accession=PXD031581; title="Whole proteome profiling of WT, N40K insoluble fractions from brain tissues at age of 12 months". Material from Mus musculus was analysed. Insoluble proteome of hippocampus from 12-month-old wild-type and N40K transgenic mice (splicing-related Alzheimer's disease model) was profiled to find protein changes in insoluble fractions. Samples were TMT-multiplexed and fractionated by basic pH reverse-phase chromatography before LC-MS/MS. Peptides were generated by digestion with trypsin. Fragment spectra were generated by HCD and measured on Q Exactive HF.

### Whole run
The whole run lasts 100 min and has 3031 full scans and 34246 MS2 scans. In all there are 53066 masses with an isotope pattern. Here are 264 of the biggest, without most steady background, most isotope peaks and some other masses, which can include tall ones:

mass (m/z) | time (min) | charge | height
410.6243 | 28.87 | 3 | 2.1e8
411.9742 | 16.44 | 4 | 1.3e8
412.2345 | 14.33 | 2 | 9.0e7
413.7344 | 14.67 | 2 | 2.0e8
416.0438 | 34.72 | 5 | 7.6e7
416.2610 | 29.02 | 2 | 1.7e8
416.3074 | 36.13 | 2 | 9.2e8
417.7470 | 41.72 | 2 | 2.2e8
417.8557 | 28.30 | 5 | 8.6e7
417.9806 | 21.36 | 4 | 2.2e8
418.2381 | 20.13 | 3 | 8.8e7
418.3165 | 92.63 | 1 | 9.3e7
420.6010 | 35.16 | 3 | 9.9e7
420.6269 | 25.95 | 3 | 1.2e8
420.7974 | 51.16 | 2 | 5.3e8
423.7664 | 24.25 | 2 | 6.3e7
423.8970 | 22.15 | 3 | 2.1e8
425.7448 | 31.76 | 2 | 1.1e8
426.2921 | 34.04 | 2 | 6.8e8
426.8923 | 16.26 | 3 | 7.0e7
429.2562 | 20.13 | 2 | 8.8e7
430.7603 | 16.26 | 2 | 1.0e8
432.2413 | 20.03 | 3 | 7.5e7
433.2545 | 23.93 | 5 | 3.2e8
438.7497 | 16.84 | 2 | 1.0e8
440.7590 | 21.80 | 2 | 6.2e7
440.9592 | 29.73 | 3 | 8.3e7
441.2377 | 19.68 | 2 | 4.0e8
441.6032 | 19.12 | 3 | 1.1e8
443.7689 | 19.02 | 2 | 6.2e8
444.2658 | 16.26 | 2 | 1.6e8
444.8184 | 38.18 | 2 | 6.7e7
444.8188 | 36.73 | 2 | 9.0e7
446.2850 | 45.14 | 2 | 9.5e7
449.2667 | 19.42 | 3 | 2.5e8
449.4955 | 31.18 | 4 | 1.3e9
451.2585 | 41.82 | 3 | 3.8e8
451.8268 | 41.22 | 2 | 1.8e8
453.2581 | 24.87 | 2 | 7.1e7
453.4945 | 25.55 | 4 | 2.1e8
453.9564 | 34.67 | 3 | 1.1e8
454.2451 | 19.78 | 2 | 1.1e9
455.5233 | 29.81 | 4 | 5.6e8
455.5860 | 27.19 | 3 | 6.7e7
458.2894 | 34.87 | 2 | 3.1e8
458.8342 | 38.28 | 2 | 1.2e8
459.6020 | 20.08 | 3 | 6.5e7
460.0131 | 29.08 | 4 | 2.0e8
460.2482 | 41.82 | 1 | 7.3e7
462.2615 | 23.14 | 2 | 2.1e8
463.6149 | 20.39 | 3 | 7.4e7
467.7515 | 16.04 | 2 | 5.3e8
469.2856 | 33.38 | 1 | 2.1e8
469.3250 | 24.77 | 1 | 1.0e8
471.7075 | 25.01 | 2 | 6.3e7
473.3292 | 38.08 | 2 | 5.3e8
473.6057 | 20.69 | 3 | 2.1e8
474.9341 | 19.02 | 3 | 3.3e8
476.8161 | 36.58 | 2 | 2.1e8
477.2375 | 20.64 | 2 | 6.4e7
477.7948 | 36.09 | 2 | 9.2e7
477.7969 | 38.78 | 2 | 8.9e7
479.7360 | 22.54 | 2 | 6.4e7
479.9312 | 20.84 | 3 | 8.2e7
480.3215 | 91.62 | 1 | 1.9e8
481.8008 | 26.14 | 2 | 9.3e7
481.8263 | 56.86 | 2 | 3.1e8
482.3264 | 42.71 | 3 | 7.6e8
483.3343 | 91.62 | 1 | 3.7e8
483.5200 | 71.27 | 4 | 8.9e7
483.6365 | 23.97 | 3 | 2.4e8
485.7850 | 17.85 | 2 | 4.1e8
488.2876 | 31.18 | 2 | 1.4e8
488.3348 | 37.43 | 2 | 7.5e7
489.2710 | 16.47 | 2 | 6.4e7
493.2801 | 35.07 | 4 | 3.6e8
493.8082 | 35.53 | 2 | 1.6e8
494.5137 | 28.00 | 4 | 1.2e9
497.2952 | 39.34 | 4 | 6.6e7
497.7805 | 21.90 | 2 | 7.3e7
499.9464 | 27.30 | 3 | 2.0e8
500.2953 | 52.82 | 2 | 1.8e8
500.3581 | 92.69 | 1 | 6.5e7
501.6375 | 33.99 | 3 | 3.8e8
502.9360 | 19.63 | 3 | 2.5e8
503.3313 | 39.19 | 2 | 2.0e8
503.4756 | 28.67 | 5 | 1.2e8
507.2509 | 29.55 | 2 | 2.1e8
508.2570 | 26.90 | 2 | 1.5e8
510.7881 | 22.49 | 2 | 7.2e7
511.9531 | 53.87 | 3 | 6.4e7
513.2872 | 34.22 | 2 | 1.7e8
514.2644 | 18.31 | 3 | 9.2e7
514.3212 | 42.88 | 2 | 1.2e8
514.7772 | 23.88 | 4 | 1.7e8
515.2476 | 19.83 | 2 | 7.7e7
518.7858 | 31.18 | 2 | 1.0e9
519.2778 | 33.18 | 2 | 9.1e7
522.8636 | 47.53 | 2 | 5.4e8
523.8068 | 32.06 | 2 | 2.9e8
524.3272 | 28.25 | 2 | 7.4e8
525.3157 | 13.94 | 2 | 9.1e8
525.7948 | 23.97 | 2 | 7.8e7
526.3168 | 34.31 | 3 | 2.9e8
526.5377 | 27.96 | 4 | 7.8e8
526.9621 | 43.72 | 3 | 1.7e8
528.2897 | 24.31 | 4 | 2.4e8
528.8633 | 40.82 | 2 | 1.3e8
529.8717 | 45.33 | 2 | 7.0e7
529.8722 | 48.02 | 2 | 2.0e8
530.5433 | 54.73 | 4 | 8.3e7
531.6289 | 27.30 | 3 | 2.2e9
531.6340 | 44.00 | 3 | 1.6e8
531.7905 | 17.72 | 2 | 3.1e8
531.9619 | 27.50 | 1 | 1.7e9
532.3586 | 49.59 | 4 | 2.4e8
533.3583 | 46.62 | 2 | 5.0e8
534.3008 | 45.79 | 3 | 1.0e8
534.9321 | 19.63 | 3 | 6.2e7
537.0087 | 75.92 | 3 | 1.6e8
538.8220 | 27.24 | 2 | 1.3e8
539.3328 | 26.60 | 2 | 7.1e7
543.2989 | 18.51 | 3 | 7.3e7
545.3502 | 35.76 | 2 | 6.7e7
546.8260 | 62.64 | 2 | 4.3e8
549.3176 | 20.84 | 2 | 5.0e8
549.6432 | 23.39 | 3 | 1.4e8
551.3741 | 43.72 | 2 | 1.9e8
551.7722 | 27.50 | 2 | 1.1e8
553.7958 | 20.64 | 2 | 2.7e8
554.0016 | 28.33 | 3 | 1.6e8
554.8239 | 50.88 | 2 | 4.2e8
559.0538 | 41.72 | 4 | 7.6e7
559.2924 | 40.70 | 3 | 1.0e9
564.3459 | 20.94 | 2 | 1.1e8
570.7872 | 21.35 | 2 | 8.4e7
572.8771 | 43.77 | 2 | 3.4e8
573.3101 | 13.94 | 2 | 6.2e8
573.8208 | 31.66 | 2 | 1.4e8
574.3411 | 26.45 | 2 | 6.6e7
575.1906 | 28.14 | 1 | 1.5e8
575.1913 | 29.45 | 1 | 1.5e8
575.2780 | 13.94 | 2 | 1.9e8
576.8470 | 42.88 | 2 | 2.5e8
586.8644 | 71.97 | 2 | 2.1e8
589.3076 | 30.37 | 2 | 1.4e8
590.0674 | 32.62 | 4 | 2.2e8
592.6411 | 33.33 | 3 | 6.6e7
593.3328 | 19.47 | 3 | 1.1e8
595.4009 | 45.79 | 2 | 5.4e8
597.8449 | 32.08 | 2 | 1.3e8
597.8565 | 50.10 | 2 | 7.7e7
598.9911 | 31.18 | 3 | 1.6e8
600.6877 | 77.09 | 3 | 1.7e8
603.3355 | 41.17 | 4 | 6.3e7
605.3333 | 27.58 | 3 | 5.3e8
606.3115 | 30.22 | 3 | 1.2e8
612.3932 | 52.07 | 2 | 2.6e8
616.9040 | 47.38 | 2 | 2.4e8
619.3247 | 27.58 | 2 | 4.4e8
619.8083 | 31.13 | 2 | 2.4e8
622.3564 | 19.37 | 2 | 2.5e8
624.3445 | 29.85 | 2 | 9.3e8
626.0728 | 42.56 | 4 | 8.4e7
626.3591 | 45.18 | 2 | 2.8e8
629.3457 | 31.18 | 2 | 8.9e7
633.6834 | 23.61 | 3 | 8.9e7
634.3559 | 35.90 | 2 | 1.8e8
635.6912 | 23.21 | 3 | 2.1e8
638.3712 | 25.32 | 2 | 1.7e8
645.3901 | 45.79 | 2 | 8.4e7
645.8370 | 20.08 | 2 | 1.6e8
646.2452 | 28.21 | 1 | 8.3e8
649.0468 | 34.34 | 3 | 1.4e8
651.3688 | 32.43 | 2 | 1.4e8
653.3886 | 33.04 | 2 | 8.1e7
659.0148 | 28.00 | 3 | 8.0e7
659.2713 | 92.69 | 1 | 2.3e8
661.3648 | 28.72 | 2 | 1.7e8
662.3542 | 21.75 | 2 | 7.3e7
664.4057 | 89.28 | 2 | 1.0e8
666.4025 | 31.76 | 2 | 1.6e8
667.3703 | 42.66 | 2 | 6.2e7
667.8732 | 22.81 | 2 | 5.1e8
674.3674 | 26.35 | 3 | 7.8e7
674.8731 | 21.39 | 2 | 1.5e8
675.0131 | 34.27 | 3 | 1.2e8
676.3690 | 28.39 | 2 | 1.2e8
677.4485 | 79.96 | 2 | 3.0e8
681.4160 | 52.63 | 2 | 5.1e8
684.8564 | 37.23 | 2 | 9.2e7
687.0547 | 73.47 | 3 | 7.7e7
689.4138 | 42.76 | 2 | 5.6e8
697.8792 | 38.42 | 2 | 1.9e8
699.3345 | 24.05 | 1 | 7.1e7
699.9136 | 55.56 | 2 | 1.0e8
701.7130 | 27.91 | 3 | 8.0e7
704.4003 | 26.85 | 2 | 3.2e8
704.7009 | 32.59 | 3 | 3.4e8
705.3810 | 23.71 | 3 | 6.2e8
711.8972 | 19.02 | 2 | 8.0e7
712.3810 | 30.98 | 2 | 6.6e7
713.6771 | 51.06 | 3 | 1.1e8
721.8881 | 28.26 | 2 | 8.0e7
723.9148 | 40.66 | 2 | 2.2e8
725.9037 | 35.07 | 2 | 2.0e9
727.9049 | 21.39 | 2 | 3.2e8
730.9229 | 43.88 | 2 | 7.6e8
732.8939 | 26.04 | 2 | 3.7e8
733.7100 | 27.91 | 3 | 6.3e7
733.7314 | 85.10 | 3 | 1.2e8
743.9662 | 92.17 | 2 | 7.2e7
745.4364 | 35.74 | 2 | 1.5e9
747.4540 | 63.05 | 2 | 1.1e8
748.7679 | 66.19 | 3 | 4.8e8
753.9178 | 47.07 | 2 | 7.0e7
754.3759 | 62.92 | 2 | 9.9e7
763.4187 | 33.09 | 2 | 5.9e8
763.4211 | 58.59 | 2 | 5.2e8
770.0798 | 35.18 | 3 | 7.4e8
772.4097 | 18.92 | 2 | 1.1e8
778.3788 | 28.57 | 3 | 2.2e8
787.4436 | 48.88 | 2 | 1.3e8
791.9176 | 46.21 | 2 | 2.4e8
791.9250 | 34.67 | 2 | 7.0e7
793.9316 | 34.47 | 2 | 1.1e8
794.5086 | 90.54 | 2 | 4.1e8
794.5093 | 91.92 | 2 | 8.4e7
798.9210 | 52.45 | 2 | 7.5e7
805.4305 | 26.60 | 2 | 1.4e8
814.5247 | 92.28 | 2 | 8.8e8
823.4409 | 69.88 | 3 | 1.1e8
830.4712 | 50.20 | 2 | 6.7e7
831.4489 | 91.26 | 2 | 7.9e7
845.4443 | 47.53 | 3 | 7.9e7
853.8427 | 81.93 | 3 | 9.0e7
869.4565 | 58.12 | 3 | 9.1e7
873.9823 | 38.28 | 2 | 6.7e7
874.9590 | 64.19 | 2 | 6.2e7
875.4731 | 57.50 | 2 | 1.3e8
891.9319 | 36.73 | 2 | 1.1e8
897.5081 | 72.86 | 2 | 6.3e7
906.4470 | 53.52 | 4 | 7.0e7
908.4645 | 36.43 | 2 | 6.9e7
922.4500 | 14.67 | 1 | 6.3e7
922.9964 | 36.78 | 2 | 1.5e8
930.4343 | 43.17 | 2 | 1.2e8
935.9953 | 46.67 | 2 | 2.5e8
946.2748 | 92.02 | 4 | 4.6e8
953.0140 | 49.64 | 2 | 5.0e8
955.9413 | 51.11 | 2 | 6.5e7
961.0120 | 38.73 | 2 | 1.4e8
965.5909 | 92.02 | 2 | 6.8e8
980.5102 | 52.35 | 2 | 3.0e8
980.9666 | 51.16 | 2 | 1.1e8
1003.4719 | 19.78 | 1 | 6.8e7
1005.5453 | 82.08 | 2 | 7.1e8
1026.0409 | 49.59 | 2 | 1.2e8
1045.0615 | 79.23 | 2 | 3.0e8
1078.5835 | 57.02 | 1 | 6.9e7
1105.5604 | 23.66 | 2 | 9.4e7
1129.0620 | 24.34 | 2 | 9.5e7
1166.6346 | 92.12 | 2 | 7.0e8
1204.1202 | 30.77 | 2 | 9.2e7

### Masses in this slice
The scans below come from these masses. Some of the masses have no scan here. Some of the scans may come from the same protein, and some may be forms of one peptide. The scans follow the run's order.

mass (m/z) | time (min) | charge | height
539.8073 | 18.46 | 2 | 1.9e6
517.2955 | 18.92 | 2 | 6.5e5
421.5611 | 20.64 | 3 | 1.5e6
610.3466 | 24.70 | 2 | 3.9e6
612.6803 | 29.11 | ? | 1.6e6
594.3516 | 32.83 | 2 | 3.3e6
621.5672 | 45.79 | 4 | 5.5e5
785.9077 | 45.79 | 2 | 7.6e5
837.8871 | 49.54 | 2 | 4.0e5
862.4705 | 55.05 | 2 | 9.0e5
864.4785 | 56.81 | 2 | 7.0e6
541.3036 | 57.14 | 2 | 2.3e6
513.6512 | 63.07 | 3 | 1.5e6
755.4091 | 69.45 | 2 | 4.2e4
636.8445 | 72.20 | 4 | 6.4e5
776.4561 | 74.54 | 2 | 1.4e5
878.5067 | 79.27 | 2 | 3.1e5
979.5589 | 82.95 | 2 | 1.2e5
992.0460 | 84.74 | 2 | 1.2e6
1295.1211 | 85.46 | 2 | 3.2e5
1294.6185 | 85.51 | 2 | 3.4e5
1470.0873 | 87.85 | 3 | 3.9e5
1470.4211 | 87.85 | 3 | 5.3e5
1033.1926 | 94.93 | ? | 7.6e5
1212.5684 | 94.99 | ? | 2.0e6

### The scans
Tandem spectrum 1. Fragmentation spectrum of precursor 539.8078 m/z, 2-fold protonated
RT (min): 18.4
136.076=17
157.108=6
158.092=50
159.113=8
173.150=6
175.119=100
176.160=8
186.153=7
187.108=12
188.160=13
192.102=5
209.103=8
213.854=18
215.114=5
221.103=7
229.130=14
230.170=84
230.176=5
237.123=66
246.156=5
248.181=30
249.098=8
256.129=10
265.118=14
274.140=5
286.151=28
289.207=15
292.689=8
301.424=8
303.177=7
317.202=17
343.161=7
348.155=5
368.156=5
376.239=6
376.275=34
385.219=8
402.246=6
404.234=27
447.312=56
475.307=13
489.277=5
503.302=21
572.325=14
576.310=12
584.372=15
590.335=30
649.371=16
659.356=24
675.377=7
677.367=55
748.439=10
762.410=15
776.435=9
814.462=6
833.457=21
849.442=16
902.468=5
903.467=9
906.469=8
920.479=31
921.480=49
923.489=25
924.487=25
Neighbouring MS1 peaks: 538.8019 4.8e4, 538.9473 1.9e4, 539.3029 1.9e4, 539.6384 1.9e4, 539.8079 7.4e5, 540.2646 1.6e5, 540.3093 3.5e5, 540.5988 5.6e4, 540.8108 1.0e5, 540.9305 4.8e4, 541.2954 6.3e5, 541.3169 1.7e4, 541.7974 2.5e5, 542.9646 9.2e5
First choice: (tmt)-SSVSSVGAR [0.99]
Fragment assignments: [(175.119, "y1"), (230.170, "intact tag"), (677.367, "b5"), (158.092, "y1-NH3"), (590.335, "b4"), (286.151, "y3-NH3"), (404.234, "b2"), (659.356, "b5-H2O"), (833.457, "b7"), (503.302, "b3"), (317.202, "b1"), (649.371, "a5"), (762.410, "y8"), (289.207, "a1"), (572.325, "b4-H2O"), (229.130, "y2-NH3"), (475.307, "a3"), (187.108, "SV internal"), (576.310, "y6"), (256.129, "SVS-H2O internal"), (748.439, "a6"), (776.435, "b6"), (159.113, "SV-CO internal"), (385.219, "y4-NH3"), (303.177, "y3"), (675.377, "y7"), (376.239, "a2"), (157.108, "y1-H2O"), (402.246, "y4"), (274.140, "SVS internal"), (489.277, "y5"), (246.156, "y2")]

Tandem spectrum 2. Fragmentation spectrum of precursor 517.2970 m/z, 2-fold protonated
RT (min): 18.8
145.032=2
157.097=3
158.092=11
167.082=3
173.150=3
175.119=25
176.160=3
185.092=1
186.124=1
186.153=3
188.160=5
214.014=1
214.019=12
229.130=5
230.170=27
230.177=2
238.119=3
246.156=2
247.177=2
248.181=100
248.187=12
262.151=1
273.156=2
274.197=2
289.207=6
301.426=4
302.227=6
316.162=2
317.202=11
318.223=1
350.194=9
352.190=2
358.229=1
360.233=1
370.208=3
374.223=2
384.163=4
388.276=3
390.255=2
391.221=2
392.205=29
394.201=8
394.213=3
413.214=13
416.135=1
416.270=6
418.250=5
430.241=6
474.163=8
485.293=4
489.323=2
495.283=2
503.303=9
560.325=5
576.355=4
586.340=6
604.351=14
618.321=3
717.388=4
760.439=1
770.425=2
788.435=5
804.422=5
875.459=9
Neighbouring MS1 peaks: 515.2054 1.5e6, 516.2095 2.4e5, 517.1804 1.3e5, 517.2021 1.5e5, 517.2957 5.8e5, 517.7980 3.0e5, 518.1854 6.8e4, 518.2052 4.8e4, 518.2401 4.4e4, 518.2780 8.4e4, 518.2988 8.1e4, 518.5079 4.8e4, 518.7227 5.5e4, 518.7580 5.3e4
First choice: (tmt)-SVSTPSAR [0.99]
Fragment assignments: [(230.170, "intact tag"), (175.119, "y1"), (604.351, "b4"), (413.214, "y4-NH3"), (317.202, "b1"), (158.092, "y1-NH3"), (503.303, "b3"), (350.194, "y7-H2O++"), (416.270, "b2"), (586.340, "b4-H2O"), (289.207, "a1"), (430.241, "y4"), (229.130, "y2-NH3"), (788.435, "b6"), (576.355, "a4"), (485.293, "b3-H2O"), (717.388, "y7"), (388.276, "a2"), (618.321, "y6"), (316.162, "y3-NH3"), (770.425, "b6-H2O"), (246.156, "y2"), (760.439, "a6")]

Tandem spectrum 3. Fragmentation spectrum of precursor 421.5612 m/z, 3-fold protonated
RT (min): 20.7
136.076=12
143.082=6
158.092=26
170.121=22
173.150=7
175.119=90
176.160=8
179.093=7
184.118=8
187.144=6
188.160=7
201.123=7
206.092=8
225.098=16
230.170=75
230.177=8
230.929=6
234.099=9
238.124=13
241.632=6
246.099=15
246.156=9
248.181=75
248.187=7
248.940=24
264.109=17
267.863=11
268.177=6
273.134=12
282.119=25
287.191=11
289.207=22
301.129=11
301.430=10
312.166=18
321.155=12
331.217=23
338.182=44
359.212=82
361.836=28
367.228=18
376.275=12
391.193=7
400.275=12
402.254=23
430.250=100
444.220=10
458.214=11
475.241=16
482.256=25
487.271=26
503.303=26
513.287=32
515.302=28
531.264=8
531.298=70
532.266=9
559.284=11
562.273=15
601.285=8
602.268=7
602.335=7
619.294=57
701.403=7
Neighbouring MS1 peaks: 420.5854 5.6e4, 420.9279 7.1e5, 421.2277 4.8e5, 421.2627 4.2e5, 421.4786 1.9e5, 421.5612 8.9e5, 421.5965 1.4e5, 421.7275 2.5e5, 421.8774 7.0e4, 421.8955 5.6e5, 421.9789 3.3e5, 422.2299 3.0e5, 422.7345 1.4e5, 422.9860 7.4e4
First choice: (tmt)-EATLGSHYR [0.99]
Fragment assignments: [(430.250, "b2"), (175.119, "y1"), (359.212, "b1"), (230.170, "intact tag"), (531.298, "b3"), (619.294, "y5"), (338.182, "y2"), (513.287, "b3-H2O"), (158.092, "y1-NH3"), (503.303, "a3"), (282.119, "GSH internal"), (402.254, "a2"), (331.217, "a1"), (264.109, "GSH-H2O internal"), (225.098, "SH internal"), (475.241, "y3"), (562.273, "y4"), (238.124, "y3++"), (136.076, "imm(Y)"), (273.134, "HY-CO internal"), (321.155, "y2-NH3"), (301.129, "HY internal"), (458.214, "y3-NH3"), (444.220, "y8-NH3++"), (601.285, "y5-H2O"), (602.268, "y5-NH3"), (701.403, "b5")]

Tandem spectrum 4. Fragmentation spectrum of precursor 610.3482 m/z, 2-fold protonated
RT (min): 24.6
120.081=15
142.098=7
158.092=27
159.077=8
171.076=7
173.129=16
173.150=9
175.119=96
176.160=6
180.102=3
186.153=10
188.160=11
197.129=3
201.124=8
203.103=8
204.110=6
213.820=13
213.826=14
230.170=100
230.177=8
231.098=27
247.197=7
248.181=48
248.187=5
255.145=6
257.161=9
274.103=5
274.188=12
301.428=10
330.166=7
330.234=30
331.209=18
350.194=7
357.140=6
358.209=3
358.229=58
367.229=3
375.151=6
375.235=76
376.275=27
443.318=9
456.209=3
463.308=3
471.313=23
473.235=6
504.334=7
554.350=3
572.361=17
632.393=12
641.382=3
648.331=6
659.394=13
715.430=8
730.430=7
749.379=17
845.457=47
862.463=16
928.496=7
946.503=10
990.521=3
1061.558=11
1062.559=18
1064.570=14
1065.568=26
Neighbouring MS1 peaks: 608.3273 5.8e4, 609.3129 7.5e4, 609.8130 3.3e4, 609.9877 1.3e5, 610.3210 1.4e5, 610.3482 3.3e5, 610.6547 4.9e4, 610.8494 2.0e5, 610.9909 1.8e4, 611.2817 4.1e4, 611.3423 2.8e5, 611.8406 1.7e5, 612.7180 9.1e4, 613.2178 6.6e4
First choice: (tmt)-QITSADTVR [0.99]
Fragment assignments: [(230.170, "intact tag"), (175.119, "y1"), (375.235, "y3"), (358.229, "b1"), (845.457, "b6"), (330.234, "a1"), (158.092, "y1-NH3"), (471.313, "b2"), (749.379, "y7"), (572.361, "b3"), (173.129, "TV-CO internal"), (862.463, "y8"), (659.394, "b4"), (274.188, "y2"), (946.503, "b7"), (443.318, "a2"), (257.161, "y2-NH3"), (201.124, "TV internal"), (159.077, "SA internal"), (730.430, "b5"), (928.496, "b7-H2O"), (473.235, "y4-NH3"), (375.151, "TSAD internal"), (648.331, "y6"), (274.103, "SAD internal"), (641.382, "b4-H2O"), (358.209, "y3-NH3"), (554.350, "b3-H2O")]

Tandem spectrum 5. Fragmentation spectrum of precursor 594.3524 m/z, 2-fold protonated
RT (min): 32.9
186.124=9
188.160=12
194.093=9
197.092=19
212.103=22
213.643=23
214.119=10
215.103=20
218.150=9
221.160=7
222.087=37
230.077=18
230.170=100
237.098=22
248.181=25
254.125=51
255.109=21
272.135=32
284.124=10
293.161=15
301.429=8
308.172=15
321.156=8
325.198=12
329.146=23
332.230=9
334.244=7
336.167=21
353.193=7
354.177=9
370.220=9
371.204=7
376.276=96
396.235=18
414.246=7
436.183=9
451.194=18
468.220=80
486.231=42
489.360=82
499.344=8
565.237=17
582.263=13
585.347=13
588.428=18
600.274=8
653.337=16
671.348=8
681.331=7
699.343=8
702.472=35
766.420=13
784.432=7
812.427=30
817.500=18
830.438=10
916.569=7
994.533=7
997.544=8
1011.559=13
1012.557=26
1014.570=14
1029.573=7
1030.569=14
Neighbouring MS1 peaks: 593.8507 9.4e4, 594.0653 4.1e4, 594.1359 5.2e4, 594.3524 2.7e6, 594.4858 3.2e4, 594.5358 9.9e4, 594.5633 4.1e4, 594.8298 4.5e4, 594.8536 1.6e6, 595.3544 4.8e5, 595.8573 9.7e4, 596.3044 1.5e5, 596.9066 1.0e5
First choice: unidentified

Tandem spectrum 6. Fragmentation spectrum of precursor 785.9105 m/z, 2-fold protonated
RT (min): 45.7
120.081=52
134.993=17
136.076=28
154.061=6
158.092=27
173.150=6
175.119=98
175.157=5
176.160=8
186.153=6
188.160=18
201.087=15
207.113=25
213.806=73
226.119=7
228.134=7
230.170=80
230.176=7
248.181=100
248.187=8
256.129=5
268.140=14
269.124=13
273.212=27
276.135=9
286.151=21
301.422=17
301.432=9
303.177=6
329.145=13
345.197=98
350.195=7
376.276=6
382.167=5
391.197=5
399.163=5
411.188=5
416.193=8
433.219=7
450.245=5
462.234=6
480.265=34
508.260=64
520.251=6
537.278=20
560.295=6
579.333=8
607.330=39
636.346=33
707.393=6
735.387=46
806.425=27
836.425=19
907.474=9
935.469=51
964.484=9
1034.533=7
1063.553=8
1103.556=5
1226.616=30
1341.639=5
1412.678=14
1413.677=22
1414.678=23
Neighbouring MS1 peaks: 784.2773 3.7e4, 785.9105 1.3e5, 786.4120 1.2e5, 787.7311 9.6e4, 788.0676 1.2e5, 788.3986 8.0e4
First choice: (tmt)-DYVQAEVSFQR [0.99]
Fragment assignments: [(345.197, "b1"), (175.119, "y1"), (230.170, "intact tag"), (508.260, "b2"), (120.081, "imm(F)"), (935.469, "b6"), (735.387, "b4"), (607.330, "b3"), (480.265, "a2"), (636.346, "y5"), (1226.616, "y10"), (136.076, "imm(Y)"), (806.425, "b5"), (158.092, "y1-NH3"), (286.151, "y2-NH3"), (537.278, "y4"), (836.425, "y7"), (201.087, "AE internal"), (329.145, "QAE internal"), (964.484, "y8"), (907.474, "a6"), (276.135, "FQ internal"), (1063.553, "y9"), (579.333, "a3"), (1034.533, "b7"), (228.134, "VQ internal"), (433.219, "y3-NH3"), (303.177, "y2"), (520.251, "y4-NH3"), (462.234, "YVQA internal"), (707.393, "a4"), (391.197, "YVQ internal"), (1103.556, "b8-H2O"), (450.245, "y3")]

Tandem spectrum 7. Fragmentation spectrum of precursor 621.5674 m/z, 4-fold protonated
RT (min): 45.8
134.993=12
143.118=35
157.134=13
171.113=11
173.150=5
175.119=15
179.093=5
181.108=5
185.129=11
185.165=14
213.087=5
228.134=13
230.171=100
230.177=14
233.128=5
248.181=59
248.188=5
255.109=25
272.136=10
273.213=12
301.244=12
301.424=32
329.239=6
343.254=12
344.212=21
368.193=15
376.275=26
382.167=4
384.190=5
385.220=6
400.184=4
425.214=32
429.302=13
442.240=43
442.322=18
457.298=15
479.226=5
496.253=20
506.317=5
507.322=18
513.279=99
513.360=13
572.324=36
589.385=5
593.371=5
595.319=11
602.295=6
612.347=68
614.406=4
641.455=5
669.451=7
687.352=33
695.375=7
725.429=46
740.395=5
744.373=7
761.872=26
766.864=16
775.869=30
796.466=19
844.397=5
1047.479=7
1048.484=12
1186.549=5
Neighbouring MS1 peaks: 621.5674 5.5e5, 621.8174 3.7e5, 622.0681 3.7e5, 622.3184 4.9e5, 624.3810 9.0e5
First choice: (tmt)-NIDDGTSDRPYSHALVAGID(-h2o)R [0.90]
Fragment assignments: [(230.171, "intact tag"), (513.279, "y5"), (612.347, "y6"), (725.429, "y7"), (442.240, "y4"), (572.324, "b3"), (143.118, "VA-CO internal"), (687.352, "b4"), (425.214, "y4-NH3"), (775.869, "b12++"), (255.109, "y2-NH3"), (344.212, "b1"), (496.253, "y5-NH3"), (796.466, "y8"), (766.864, "b12-H2O++"), (175.119, "y1"), (368.193, "y3-NH3"), (457.298, "b2"), (228.134, "VAG internal"), (157.134, "AL-CO internal"), (429.302, "a2"), (171.113, "VA internal"), (595.319, "y6-NH3"), (185.129, "AL internal"), (272.136, "y2"), (744.373, "b5"), (1047.479, "b8"), (602.295, "b9++"), (385.220, "y3"), (1186.549, "b9-NH3"), (844.397, "b13++")]

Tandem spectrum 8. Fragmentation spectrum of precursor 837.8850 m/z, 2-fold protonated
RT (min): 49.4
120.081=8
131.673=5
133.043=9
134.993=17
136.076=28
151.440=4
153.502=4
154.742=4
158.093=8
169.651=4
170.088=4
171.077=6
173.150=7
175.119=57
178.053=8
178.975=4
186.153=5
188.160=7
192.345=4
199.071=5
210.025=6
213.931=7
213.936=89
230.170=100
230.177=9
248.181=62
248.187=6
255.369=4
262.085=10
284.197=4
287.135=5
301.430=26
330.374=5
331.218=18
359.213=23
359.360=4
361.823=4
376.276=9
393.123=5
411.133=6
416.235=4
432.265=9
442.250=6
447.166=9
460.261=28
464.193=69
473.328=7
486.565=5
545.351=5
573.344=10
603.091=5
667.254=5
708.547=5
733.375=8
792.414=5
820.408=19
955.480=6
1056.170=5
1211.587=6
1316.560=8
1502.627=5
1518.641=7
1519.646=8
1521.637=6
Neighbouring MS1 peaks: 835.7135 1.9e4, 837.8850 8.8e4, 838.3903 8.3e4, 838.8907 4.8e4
First choice: (tmt)-ETIC(cam)SYLDC(cam)ER [0.99]
Fragment assignments: [(230.170, "intact tag"), (464.193, "y3"), (175.119, "y1"), (136.076, "imm(Y)"), (460.261, "b2"), (359.213, "b1"), (820.408, "b5"), (331.218, "a1"), (573.344, "b3"), (432.265, "a2"), (447.166, "y3-NH3"), (133.043, "imm(C(cam))"), (733.375, "b4"), (158.093, "y1-NH3"), (1316.560, "y10"), (411.133, "C(cam)SY internal"), (1211.587, "b8"), (442.250, "b2-H2O"), (287.135, "y2-NH3"), (792.414, "a5"), (393.123, "C(cam)SY-H2O internal"), (545.351, "a3")]

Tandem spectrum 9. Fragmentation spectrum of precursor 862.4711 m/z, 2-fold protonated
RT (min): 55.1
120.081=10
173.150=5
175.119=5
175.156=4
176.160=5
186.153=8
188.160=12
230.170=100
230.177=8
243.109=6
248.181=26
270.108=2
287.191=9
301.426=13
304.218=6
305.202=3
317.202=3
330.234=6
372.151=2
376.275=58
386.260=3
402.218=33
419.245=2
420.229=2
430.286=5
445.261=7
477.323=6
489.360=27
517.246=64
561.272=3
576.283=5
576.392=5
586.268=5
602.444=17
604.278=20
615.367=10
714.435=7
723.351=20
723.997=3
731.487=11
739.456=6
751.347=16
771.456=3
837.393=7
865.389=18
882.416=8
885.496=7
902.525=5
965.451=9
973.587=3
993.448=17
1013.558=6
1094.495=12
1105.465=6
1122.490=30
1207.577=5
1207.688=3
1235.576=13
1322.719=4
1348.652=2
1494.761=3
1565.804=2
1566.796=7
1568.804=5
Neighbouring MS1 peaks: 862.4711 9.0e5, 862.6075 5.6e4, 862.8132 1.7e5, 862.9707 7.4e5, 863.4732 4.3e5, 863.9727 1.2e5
First choice: (tmt)-GDDSFNQELLK(tmt) [0.99]
Fragment assignments: [(230.170, "intact tag"), (517.246, "b3"), (376.275, "y1"), (402.218, "b2"), (1122.490, "b8"), (489.360, "y2"), (723.351, "a5"), (604.278, "b4"), (865.389, "b6"), (993.448, "b7"), (602.444, "y3"), (751.347, "b5"), (1235.576, "b9"), (1094.495, "a8"), (731.487, "y4"), (120.081, "imm(F)"), (965.451, "a7"), (287.191, "b1"), (837.393, "a6"), (243.109, "NQ internal"), (1105.465, "b8-NH3"), (1207.577, "a9"), (576.283, "a4"), (586.268, "b4-H2O"), (1322.719, "y9"), (1207.688, "y8"), (973.587, "y6"), (1348.652, "b10"), (372.151, "NQE internal")]

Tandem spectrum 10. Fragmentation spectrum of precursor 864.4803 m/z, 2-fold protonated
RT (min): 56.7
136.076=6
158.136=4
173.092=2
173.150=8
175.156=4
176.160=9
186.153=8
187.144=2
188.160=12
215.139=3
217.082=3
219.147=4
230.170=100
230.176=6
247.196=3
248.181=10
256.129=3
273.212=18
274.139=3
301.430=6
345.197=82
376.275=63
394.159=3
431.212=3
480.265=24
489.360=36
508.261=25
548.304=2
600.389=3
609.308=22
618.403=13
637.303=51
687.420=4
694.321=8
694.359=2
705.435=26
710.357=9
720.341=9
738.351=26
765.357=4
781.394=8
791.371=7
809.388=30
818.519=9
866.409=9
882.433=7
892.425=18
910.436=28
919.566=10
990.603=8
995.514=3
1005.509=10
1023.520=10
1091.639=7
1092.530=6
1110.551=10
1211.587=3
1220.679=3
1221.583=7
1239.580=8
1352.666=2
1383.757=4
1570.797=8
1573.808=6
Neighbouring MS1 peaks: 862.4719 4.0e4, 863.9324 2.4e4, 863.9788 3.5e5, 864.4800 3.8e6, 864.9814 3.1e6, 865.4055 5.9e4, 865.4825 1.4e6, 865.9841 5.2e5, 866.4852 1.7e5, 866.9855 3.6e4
First choice: (tmt)-DYETATLSEIK(tmt) [0.99]
Fragment assignments: [(230.170, "intact tag"), (345.197, "b1"), (376.275, "y1"), (637.303, "b3"), (489.360, "y2"), (809.388, "b5"), (910.436, "b6"), (738.351, "b4"), (705.435, "y4"), (508.261, "b2"), (480.265, "a2"), (609.308, "a3"), (892.425, "b6-H2O"), (618.403, "y3"), (1005.509, "b7-H2O"), (919.566, "y6"), (1023.520, "b7"), (1110.551, "b8"), (720.341, "b4-H2O"), (710.357, "a4"), (818.519, "y5"), (781.394, "a5"), (990.603, "y7"), (1221.583, "b9-H2O"), (791.371, "b5-H2O"), (136.076, "imm(Y)"), (1383.757, "y10"), (687.420, "y4-H2O"), (600.389, "y3-H2O"), (215.139, "TL internal"), (394.159, "YET internal"), (217.082, "SE internal"), (274.139, "TAT internal"), (256.129, "TAT-H2O internal"), (431.212, "TLSE internal"), (187.144, "TL-CO internal"), (173.092, "TA internal")]

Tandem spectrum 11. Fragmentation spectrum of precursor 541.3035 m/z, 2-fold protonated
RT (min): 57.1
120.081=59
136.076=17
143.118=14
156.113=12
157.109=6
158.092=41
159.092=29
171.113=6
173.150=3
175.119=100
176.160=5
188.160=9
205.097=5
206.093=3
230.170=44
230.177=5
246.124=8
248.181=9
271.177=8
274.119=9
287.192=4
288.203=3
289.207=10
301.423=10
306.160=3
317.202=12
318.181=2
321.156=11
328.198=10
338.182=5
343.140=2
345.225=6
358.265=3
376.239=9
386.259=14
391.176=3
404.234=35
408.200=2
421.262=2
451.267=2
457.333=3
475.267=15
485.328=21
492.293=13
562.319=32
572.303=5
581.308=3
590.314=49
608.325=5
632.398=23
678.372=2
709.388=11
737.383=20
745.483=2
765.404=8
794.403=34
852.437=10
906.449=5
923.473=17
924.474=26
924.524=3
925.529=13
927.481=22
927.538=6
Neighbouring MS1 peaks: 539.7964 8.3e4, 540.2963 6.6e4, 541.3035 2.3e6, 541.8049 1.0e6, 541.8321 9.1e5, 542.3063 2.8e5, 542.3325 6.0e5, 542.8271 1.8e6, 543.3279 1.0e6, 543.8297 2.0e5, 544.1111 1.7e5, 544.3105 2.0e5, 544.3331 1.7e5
First choice: (tmt)-SSWFGLR [0.99]
Fragment assignments: [(175.119, "y1"), (120.081, "imm(F)"), (590.314, "b3"), (230.170, "intact tag"), (158.092, "y1-NH3"), (404.234, "b2"), (794.403, "b5"), (562.319, "a3"), (159.092, "imm(W)"), (737.383, "b4"), (475.267, "y4-NH3"), (143.118, "GL-CO internal"), (492.293, "y4"), (317.202, "b1"), (709.388, "a4"), (328.198, "y3-NH3"), (289.207, "a1"), (376.239, "a2"), (274.119, "SW internal"), (765.404, "y6"), (246.124, "SW-CO internal"), (271.177, "y2-NH3"), (345.225, "y3"), (157.109, "y1-H2O"), (171.113, "GL internal"), (572.303, "b3-H2O"), (205.097, "FG internal"), (391.176, "WFG internal"), (288.203, "y2"), (318.181, "FGL internal"), (678.372, "y5")]
Apparently also in the isolation window: (tmt)-GVVFLYR, charge 2, m/z 541.83; its peaks: y2 338.182, b2 386.259, y3 451.267, b3 485.328, b4 632.398, b5 745.483

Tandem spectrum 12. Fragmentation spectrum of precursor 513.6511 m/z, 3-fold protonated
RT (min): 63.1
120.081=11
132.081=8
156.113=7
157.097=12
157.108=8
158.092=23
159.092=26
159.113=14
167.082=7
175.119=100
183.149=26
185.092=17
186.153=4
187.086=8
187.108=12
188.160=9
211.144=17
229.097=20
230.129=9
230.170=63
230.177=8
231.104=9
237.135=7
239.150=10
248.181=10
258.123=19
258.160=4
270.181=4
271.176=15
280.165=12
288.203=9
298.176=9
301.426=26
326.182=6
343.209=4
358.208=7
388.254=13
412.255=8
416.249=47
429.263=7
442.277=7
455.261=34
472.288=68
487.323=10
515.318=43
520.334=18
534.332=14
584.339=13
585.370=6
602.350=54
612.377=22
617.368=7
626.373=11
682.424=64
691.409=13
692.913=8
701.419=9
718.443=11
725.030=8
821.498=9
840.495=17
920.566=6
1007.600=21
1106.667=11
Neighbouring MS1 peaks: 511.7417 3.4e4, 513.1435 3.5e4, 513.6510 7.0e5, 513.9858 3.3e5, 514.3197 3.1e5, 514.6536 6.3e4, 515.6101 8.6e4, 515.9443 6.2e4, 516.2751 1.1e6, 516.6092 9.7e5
First choice: (tmt)-WVSVRPLPSIR [0.99]
Fragment assignments: [(175.119, "y1"), (472.288, "y4"), (682.424, "y6"), (230.170, "intact tag"), (602.350, "b3"), (416.249, "b1"), (515.318, "b2"), (455.261, "y4-NH3"), (183.149, "PL-CO internal"), (159.092, "imm(W)"), (158.092, "y1-NH3"), (1007.600, "y9-NH3"), (211.144, "PL internal"), (840.495, "b5-NH3"), (185.092, "PS internal"), (271.176, "y2-NH3"), (534.332, "b7++"), (159.113, "VS-CO internal"), (388.254, "a1"), (584.339, "b3-H2O"), (280.165, "LPS-H2O internal"), (187.108, "VS internal"), (157.097, "PS-CO internal"), (626.373, "b9++"), (1106.667, "y10-NH3"), (487.323, "a2"), (821.498, "y7-NH3"), (288.203, "y2"), (298.176, "LPS internal"), (701.419, "b4"), (157.108, "y1-H2O"), (429.263, "b5++"), (167.082, "PS-H2O internal"), (617.368, "b9-H2O++"), (358.208, "y3-NH3"), (442.277, "VSVR internal"), (920.566, "y8-NH3"), (585.370, "y5"), (343.209, "SVR internal")]

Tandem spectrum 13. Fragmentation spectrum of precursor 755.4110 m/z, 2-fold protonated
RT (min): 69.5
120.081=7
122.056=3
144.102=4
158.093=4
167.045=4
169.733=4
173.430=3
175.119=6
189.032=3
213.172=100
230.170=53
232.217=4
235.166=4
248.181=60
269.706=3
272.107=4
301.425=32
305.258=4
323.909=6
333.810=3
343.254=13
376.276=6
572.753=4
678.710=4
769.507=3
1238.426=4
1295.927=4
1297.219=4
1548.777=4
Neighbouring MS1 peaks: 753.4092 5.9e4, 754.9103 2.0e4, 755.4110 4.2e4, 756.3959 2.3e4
First choice: no peptide assigned

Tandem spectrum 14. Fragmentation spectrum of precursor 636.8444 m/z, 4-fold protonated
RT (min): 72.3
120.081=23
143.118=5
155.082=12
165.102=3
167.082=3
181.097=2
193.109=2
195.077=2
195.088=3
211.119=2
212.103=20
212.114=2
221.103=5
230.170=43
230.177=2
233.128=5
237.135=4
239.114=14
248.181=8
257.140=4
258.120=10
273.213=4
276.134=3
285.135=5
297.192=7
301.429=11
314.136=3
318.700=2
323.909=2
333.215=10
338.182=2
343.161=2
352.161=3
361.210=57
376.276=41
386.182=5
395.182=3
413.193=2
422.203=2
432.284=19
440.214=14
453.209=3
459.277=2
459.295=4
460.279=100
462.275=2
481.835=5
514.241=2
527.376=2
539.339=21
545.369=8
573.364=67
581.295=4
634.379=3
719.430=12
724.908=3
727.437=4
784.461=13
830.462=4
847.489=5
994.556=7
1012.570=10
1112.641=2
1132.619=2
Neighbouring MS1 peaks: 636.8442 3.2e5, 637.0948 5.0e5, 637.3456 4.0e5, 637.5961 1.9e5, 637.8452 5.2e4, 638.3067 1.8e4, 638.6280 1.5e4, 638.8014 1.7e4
First choice: (tmt)-MVIPGGIDVHTHFQM(ox)PYK(tmt) [0.99]
Fragment assignments: [(460.279, "b2"), (573.364, "b3"), (361.210, "b1"), (230.170, "intact tag"), (376.276, "y1"), (120.081, "imm(F)"), (539.339, "y2"), (212.103, "PGG internal"), (432.284, "a2"), (239.114, "HT internal"), (440.214, "PGGID internal"), (784.461, "b6"), (719.430, "y4-CH4SO"), (155.082, "PG internal"), (333.215, "a1"), (1012.570, "b8"), (545.369, "a3"), (994.556, "b8-H2O"), (221.103, "HT-H2O internal"), (847.489, "y5-CH4SO"), (285.135, "HF internal"), (386.182, "THF internal"), (237.135, "VH internal"), (257.140, "HF-CO internal"), (727.437, "b5"), (276.134, "FQ internal"), (453.209, "DVHT internal"), (352.161, "DVH internal"), (343.161, "GGID internal"), (211.119, "HT-CO internal"), (514.241, "THFQ internal"), (413.193, "HFQ internal"), (338.182, "VHT internal"), (318.700, "y3++")]

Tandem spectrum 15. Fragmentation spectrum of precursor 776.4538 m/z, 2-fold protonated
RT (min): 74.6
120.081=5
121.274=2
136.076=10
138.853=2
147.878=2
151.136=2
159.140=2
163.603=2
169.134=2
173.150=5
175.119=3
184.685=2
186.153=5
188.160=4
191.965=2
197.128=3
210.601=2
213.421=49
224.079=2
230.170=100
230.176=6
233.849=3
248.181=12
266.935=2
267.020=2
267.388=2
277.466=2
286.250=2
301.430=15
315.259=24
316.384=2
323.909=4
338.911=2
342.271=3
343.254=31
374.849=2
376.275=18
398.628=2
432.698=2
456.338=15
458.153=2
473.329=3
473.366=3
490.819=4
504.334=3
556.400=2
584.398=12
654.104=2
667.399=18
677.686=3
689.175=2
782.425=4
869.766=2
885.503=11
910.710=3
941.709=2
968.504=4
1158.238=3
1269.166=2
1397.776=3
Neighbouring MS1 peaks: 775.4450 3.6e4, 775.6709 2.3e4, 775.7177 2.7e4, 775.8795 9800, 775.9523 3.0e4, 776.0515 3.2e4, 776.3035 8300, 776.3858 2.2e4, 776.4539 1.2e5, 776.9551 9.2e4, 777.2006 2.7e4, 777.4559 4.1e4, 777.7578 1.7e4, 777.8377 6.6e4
First choice: (tmt)-LLQWDYQK(tmt) [0.99]
Fragment assignments: [(230.170, "intact tag"), (343.254, "b1"), (315.259, "a1"), (667.399, "y3"), (376.275, "y1"), (456.338, "b2"), (584.398, "b3"), (885.503, "b5"), (136.076, "imm(Y)"), (968.504, "y5"), (782.425, "y4"), (504.334, "y2"), (556.400, "a3")]

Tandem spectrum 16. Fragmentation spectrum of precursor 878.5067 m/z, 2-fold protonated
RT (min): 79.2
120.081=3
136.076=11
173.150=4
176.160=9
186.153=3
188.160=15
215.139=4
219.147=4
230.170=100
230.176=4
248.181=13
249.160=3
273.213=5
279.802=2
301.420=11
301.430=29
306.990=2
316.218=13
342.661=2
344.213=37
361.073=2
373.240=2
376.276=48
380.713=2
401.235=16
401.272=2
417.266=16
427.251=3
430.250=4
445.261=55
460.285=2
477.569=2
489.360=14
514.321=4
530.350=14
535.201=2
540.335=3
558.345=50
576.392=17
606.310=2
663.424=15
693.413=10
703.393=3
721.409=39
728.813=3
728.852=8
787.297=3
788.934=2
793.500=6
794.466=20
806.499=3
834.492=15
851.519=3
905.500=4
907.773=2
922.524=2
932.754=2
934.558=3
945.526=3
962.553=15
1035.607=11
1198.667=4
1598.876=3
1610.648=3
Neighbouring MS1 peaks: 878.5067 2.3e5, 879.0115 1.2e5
First choice: (tmt)-NTLYLQMSSLK(tmt) [0.99]
Fragment assignments: [(230.170, "intact tag"), (445.261, "b2"), (558.345, "b3"), (376.276, "y1"), (721.409, "b4"), (344.213, "b1"), (794.466, "y5"), (576.392, "y3"), (417.266, "a2"), (834.492, "b5"), (663.424, "y4"), (962.553, "b6"), (489.360, "y2"), (530.350, "a3"), (316.218, "a1"), (136.076, "imm(Y)"), (1035.607, "y7"), (693.413, "a4"), (215.139, "TL internal"), (1198.667, "y8"), (905.500, "y6-NH3"), (934.558, "a6"), (540.335, "b3-H2O"), (427.251, "b2-H2O"), (945.526, "b6-NH3"), (703.393, "b4-H2O"), (806.499, "a5"), (922.524, "y6")]

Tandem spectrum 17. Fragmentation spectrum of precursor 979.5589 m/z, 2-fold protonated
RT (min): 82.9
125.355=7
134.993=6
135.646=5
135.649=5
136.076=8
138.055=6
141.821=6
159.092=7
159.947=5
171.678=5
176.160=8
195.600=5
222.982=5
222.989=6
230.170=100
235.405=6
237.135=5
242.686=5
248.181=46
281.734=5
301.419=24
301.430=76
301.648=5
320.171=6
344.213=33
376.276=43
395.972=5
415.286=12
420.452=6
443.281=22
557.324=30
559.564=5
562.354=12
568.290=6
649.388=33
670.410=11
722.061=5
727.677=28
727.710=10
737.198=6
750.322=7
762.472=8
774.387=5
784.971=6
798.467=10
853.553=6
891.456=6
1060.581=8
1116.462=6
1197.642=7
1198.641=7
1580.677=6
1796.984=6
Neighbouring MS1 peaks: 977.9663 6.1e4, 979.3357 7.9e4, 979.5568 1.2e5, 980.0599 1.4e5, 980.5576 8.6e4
First choice: (tmt)-NVNIQNFHISWK(tmt) [0.99]
Fragment assignments: [(230.170, "intact tag"), (376.276, "y1"), (649.388, "y3"), (344.213, "b1"), (557.324, "b3"), (443.281, "b2"), (562.354, "y2"), (415.286, "a2"), (670.410, "b4"), (798.467, "b5"), (762.472, "y4"), (159.092, "imm(W)")]

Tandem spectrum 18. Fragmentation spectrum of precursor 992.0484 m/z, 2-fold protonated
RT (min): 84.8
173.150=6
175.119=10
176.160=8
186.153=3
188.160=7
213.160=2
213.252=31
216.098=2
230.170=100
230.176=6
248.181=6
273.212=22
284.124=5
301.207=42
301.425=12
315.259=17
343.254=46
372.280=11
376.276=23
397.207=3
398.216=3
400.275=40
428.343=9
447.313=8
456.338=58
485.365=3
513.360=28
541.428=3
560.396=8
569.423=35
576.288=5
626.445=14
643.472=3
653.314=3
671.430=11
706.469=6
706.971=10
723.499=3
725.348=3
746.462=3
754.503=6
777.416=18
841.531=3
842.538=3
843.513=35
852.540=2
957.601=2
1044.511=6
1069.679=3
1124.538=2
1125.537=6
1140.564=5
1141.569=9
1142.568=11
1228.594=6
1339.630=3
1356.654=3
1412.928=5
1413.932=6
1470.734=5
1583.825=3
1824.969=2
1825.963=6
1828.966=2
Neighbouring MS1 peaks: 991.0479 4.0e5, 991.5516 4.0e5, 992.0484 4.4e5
First choice: (tmt)-AVLLQSPPPC(cam)ISQWR selected as M+2 [0.75] or (tmt)-AVLLQSPPPC(cam)ISQ(deam)WR selected as M+1 [0.25]
Either deamidation, or the instrument picked a heavier isotope.
Fragment assignments for the leading candidate: [(230.170, "intact tag"), (301.207, "b1"), (400.275, "b2"), (513.360, "b3"), (273.212, "a1"), (626.445, "b4"), (1142.568, "y9 2nd isotope"), (372.280, "a2"), (175.119, "y1"), (1141.569, "y9 isotope"), (754.503, "b5"), (1140.564, "y9"), (576.288, "y4"), (485.365, "a3"), (842.538, "b6 isotope"), (841.531, "b6")]

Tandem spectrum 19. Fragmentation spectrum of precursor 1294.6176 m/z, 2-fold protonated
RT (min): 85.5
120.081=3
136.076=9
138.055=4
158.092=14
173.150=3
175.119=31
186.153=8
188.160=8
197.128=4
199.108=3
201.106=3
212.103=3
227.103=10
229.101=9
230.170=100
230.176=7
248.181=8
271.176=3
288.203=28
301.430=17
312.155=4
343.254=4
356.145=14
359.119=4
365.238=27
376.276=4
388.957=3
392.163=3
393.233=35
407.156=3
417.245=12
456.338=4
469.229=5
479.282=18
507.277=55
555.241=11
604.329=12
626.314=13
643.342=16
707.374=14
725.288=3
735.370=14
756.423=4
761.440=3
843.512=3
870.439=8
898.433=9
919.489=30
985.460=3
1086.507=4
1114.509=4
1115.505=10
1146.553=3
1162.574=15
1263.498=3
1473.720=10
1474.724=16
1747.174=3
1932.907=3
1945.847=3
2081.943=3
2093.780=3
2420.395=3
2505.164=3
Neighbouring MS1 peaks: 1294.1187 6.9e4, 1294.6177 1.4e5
First choice: (tmt)-YNPMYSEPVDQDYLPEELR selected as M+1 [0.99]
Fragment assignments: [(230.170, "intact tag"), (507.277, "b2"), (393.233, "b1"), (175.119, "y1"), (919.489, "y7"), (288.203, "y2"), (365.238, "a1"), (479.282, "a2"), (643.342, "y5"), (1474.724, "y12 isotope"), (1162.574, "y9"), (735.370, "b4"), (356.145, "PEE internal"), (707.374, "a4"), (158.092, "y1-NH3"), (626.314, "y5-NH3"), (417.245, "y3"), (604.329, "b3"), (555.241, "PVDQD internal"), (1473.720, "y12"), (227.103, "EP internal"), (1115.505, "b7 isotope"), (229.101, "PM internal"), (898.433, "b5"), (136.076, "imm(Y)"), (870.439, "a5"), (469.229, "LPEE internal"), (756.423, "y6"), (312.155, "PVD internal"), (197.128, "PV internal"), (359.119, "DQD internal"), (1114.509, "b7"), (1086.507, "a7"), (201.106, "PM-CO internal"), (212.103, "NP internal"), (199.108, "EP-CO internal"), (985.460, "b6"), (392.163, "PMY internal"), (407.156, "QDY internal"), (271.176, "y2-NH3")]

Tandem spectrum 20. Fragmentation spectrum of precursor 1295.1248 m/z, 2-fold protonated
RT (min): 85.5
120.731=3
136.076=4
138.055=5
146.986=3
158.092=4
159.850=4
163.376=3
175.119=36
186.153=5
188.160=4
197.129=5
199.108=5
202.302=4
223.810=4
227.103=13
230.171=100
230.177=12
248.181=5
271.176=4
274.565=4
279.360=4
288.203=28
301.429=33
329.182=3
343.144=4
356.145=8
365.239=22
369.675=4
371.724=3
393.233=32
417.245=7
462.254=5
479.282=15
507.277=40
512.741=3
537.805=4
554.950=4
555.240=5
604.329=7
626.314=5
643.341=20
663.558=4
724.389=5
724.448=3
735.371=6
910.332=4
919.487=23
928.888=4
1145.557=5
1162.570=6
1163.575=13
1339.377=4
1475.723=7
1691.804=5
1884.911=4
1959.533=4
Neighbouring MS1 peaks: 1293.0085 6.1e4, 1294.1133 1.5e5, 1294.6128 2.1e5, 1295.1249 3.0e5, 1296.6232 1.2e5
First choice: (tmt)-YNPMYSEPVDQDYLPEELR selected as M+2 [0.99]
Fragment assignments: [(230.171, "intact tag"), (507.277, "b2"), (175.119, "y1"), (393.233, "b1"), (288.203, "y2"), (919.487, "y7"), (365.239, "a1"), (643.341, "y5"), (479.282, "a2"), (1163.575, "y9 isotope"), (227.103, "EP internal"), (356.145, "PEE internal"), (604.329, "b3"), (417.245, "y3"), (735.371, "b4"), (1162.570, "y9"), (626.314, "y5-NH3"), (1145.557, "y9-NH3"), (197.129, "PV internal"), (199.108, "EP-CO internal"), (555.240, "PVDQD internal"), (158.092, "y1-NH3"), (271.176, "y2-NH3"), (343.144, "NPM internal"), (136.076, "imm(Y)")]

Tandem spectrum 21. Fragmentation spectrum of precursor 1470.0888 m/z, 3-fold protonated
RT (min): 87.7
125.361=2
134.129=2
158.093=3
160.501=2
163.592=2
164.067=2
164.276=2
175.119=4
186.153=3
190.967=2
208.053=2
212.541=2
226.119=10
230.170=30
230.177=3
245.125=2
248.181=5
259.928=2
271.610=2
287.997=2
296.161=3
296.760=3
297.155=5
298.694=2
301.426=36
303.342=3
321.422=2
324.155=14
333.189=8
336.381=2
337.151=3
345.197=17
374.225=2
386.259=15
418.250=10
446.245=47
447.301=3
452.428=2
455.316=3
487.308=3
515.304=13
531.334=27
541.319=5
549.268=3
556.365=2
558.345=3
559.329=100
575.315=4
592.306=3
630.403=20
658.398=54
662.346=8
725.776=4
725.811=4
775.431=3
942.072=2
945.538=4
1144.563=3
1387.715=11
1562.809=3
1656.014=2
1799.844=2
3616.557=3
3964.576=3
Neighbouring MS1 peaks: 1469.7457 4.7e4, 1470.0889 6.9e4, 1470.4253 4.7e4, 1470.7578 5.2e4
First choice: (tmt)-DTLVPPEPQAFGTPK(tmt)PQEAEQGEDANQEAVLSLEASR selected as M+1 [0.85]
Fragment assignments: [(559.329, "b3"), (658.398, "b4"), (446.245, "b2"), (230.170, "intact tag"), (531.334, "a3"), (630.403, "a4"), (345.197, "b1"), (324.155, "PPE internal"), (1387.715, "y13"), (418.250, "a2"), (226.119, "PQ internal"), (662.346, "y6"), (333.189, "y3"), (297.155, "PQA internal"), (541.319, "b3-H2O"), (575.315, "y5"), (175.119, "y1"), (945.538, "y9"), (549.268, "PPEPQ internal"), (158.093, "y1-NH3"), (455.316, "PK(tmt) internal"), (775.431, "y7"), (1799.844, "y17-NH3"), (556.365, "TPK(tmt) internal"), (245.125, "y2-NH3")]

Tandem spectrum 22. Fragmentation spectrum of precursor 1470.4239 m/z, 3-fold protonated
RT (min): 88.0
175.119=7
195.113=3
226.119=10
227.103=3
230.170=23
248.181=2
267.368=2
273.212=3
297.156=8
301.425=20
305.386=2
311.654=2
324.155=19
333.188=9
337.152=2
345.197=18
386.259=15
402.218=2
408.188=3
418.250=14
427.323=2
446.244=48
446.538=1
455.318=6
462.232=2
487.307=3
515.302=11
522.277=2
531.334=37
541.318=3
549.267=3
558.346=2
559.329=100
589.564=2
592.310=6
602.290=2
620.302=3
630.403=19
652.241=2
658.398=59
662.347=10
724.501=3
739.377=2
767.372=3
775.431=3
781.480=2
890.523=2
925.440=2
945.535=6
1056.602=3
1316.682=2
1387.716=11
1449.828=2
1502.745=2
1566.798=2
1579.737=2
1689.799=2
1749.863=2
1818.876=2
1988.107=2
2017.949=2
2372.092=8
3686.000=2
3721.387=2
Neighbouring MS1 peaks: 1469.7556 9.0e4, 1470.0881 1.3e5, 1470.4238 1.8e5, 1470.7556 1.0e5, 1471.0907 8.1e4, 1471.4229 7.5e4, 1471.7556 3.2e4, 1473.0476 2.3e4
First choice: (tmt)-DTLVPPEPQAFGTPK(tmt)PQEAEQGEDANQEAVLSLEASR selected as M+2 [0.60] or (tmt)-DTLVPPEPQAFGTPK(tmt)PQEAEQ(deam)GEDANQEAVLSLEASR selected as M+1 [0.25] or (tmt)-DTLVPPEPQAFGTPK(tmt)PQ(deam)EAEQGEDANQEAVLSLEASR selected as M+1 [0.05]
Either deamidation, or the instrument picked a heavier isotope.
Fragment assignments for the leading candidate: [(559.329, "b3"), (658.398, "b4"), (446.244, "b2"), (531.334, "a3"), (230.170, "intact tag"), (630.403, "a4"), (324.155, "PPE internal"), (345.197, "b1"), (418.250, "a2"), (1387.716, "y13"), (662.347, "y6"), (226.119, "PQ internal"), (333.188, "y3"), (297.156, "PQA internal"), (175.119, "y1"), (455.318, "PK(tmt) internal"), (945.535, "y9"), (549.267, "PPEPQ internal"), (541.318, "b3-H2O"), (195.113, "PP internal"), (620.302, "PPEPQA internal"), (775.431, "y7"), (227.103, "PE internal"), (1316.682, "y12"), (462.232, "y4"), (602.290, "PQAFGT internal"), (1502.745, "y14"), (427.323, "PK(tmt)-CO internal")]

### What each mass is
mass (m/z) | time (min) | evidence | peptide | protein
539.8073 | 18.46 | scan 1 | (tmt)-SSVSSVGAR | Frmd8
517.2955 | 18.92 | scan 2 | (tmt)-SVSTPSAR | Dennd4a
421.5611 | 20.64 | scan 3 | (tmt)-EATLGSHYR | Frmd8
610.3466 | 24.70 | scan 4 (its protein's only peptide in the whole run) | (tmt)-QITSADTVR | Eml2 (rests on one peptide)
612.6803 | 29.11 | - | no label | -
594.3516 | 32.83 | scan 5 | no label | -
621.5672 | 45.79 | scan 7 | (tmt)-NIDDGTSDRPYSHALVAGID(-h2o)R | Rpl27
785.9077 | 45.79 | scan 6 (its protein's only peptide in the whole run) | (tmt)-DYVQAEVSFQR | Skic3 (rests on one peptide)
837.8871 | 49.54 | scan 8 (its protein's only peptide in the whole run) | (tmt)-ETIC(cam)SYLDC(cam)ER | Dzip3 (rests on one peptide)
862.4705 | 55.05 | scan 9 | (tmt)-GDDSFNQELLK(tmt) | Dennd4a
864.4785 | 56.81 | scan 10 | (tmt)-DYETATLSEIK(tmt) | Actn1
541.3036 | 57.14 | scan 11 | (tmt)-SSWFGLR | Rab11fip5
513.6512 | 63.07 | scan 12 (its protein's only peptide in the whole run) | (tmt)-WVSVRPLPSIR | Zc3h7b (rests on one peptide)
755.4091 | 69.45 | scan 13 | no label | -
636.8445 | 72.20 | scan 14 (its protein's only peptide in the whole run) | (tmt)-MVIPGGIDVHTHFQM(ox)PYK(tmt) | Dpysl3 (rests on one peptide)
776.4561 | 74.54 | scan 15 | (tmt)-LLQWDYQK(tmt) | Tcp11l2
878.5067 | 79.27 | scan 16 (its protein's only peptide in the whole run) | (tmt)-NTLYLQMSSLK(tmt) | Ig heavy chain V region RF (P18524) (rests on one peptide)
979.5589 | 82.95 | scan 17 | (tmt)-NVNIQNFHISWK(tmt) | Actn1
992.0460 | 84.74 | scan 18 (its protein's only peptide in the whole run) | (tmt)-AVLLQSPPPC(cam)ISQWR selected as M+2 (uncertain) | Cmpk2 (rests on one peptide)
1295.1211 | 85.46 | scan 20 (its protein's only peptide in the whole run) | (tmt)-YNPMYSEPVDQDYLPEELR selected as M+2 | Wrnip1 (rests on one peptide)
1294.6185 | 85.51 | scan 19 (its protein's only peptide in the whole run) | (tmt)-YNPMYSEPVDQDYLPEELR selected as M+1 | Wrnip1 (rests on one peptide)
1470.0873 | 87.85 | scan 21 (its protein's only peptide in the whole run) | (tmt)-DTLVPPEPQAFGTPK(tmt)PQEAEQGEDANQEAVLSLEASR selected as M+1 | Mdm1 (rests on one peptide)
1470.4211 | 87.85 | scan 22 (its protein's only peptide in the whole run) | (tmt)-DTLVPPEPQAFGTPK(tmt)PQEAEQGEDANQEAVLSLEASR selected as M+2 (uncertain) | Mdm1 (rests on one peptide)
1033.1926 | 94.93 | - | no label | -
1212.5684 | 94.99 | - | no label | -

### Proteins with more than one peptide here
- Scans 1 and 3: 2 peptides of FERM domain-containing protein 8 (Frmd8, Q3UFK8). These scans cover residues 20-28 and 248-256 of its 466 residues.
- Scans 2 and 9: 2 peptides of DENN domain containing 4A (Dennd4a, E9Q8V6). These scans cover residues 1194-1201 and 1761-1771 of its 1869 residues.
- Scans 10 and 17: 2 peptides of Alpha-actinin-1 (Actn1, Q7TPR4). These scans cover residues 163-174 and 421-431 of its 892 residues.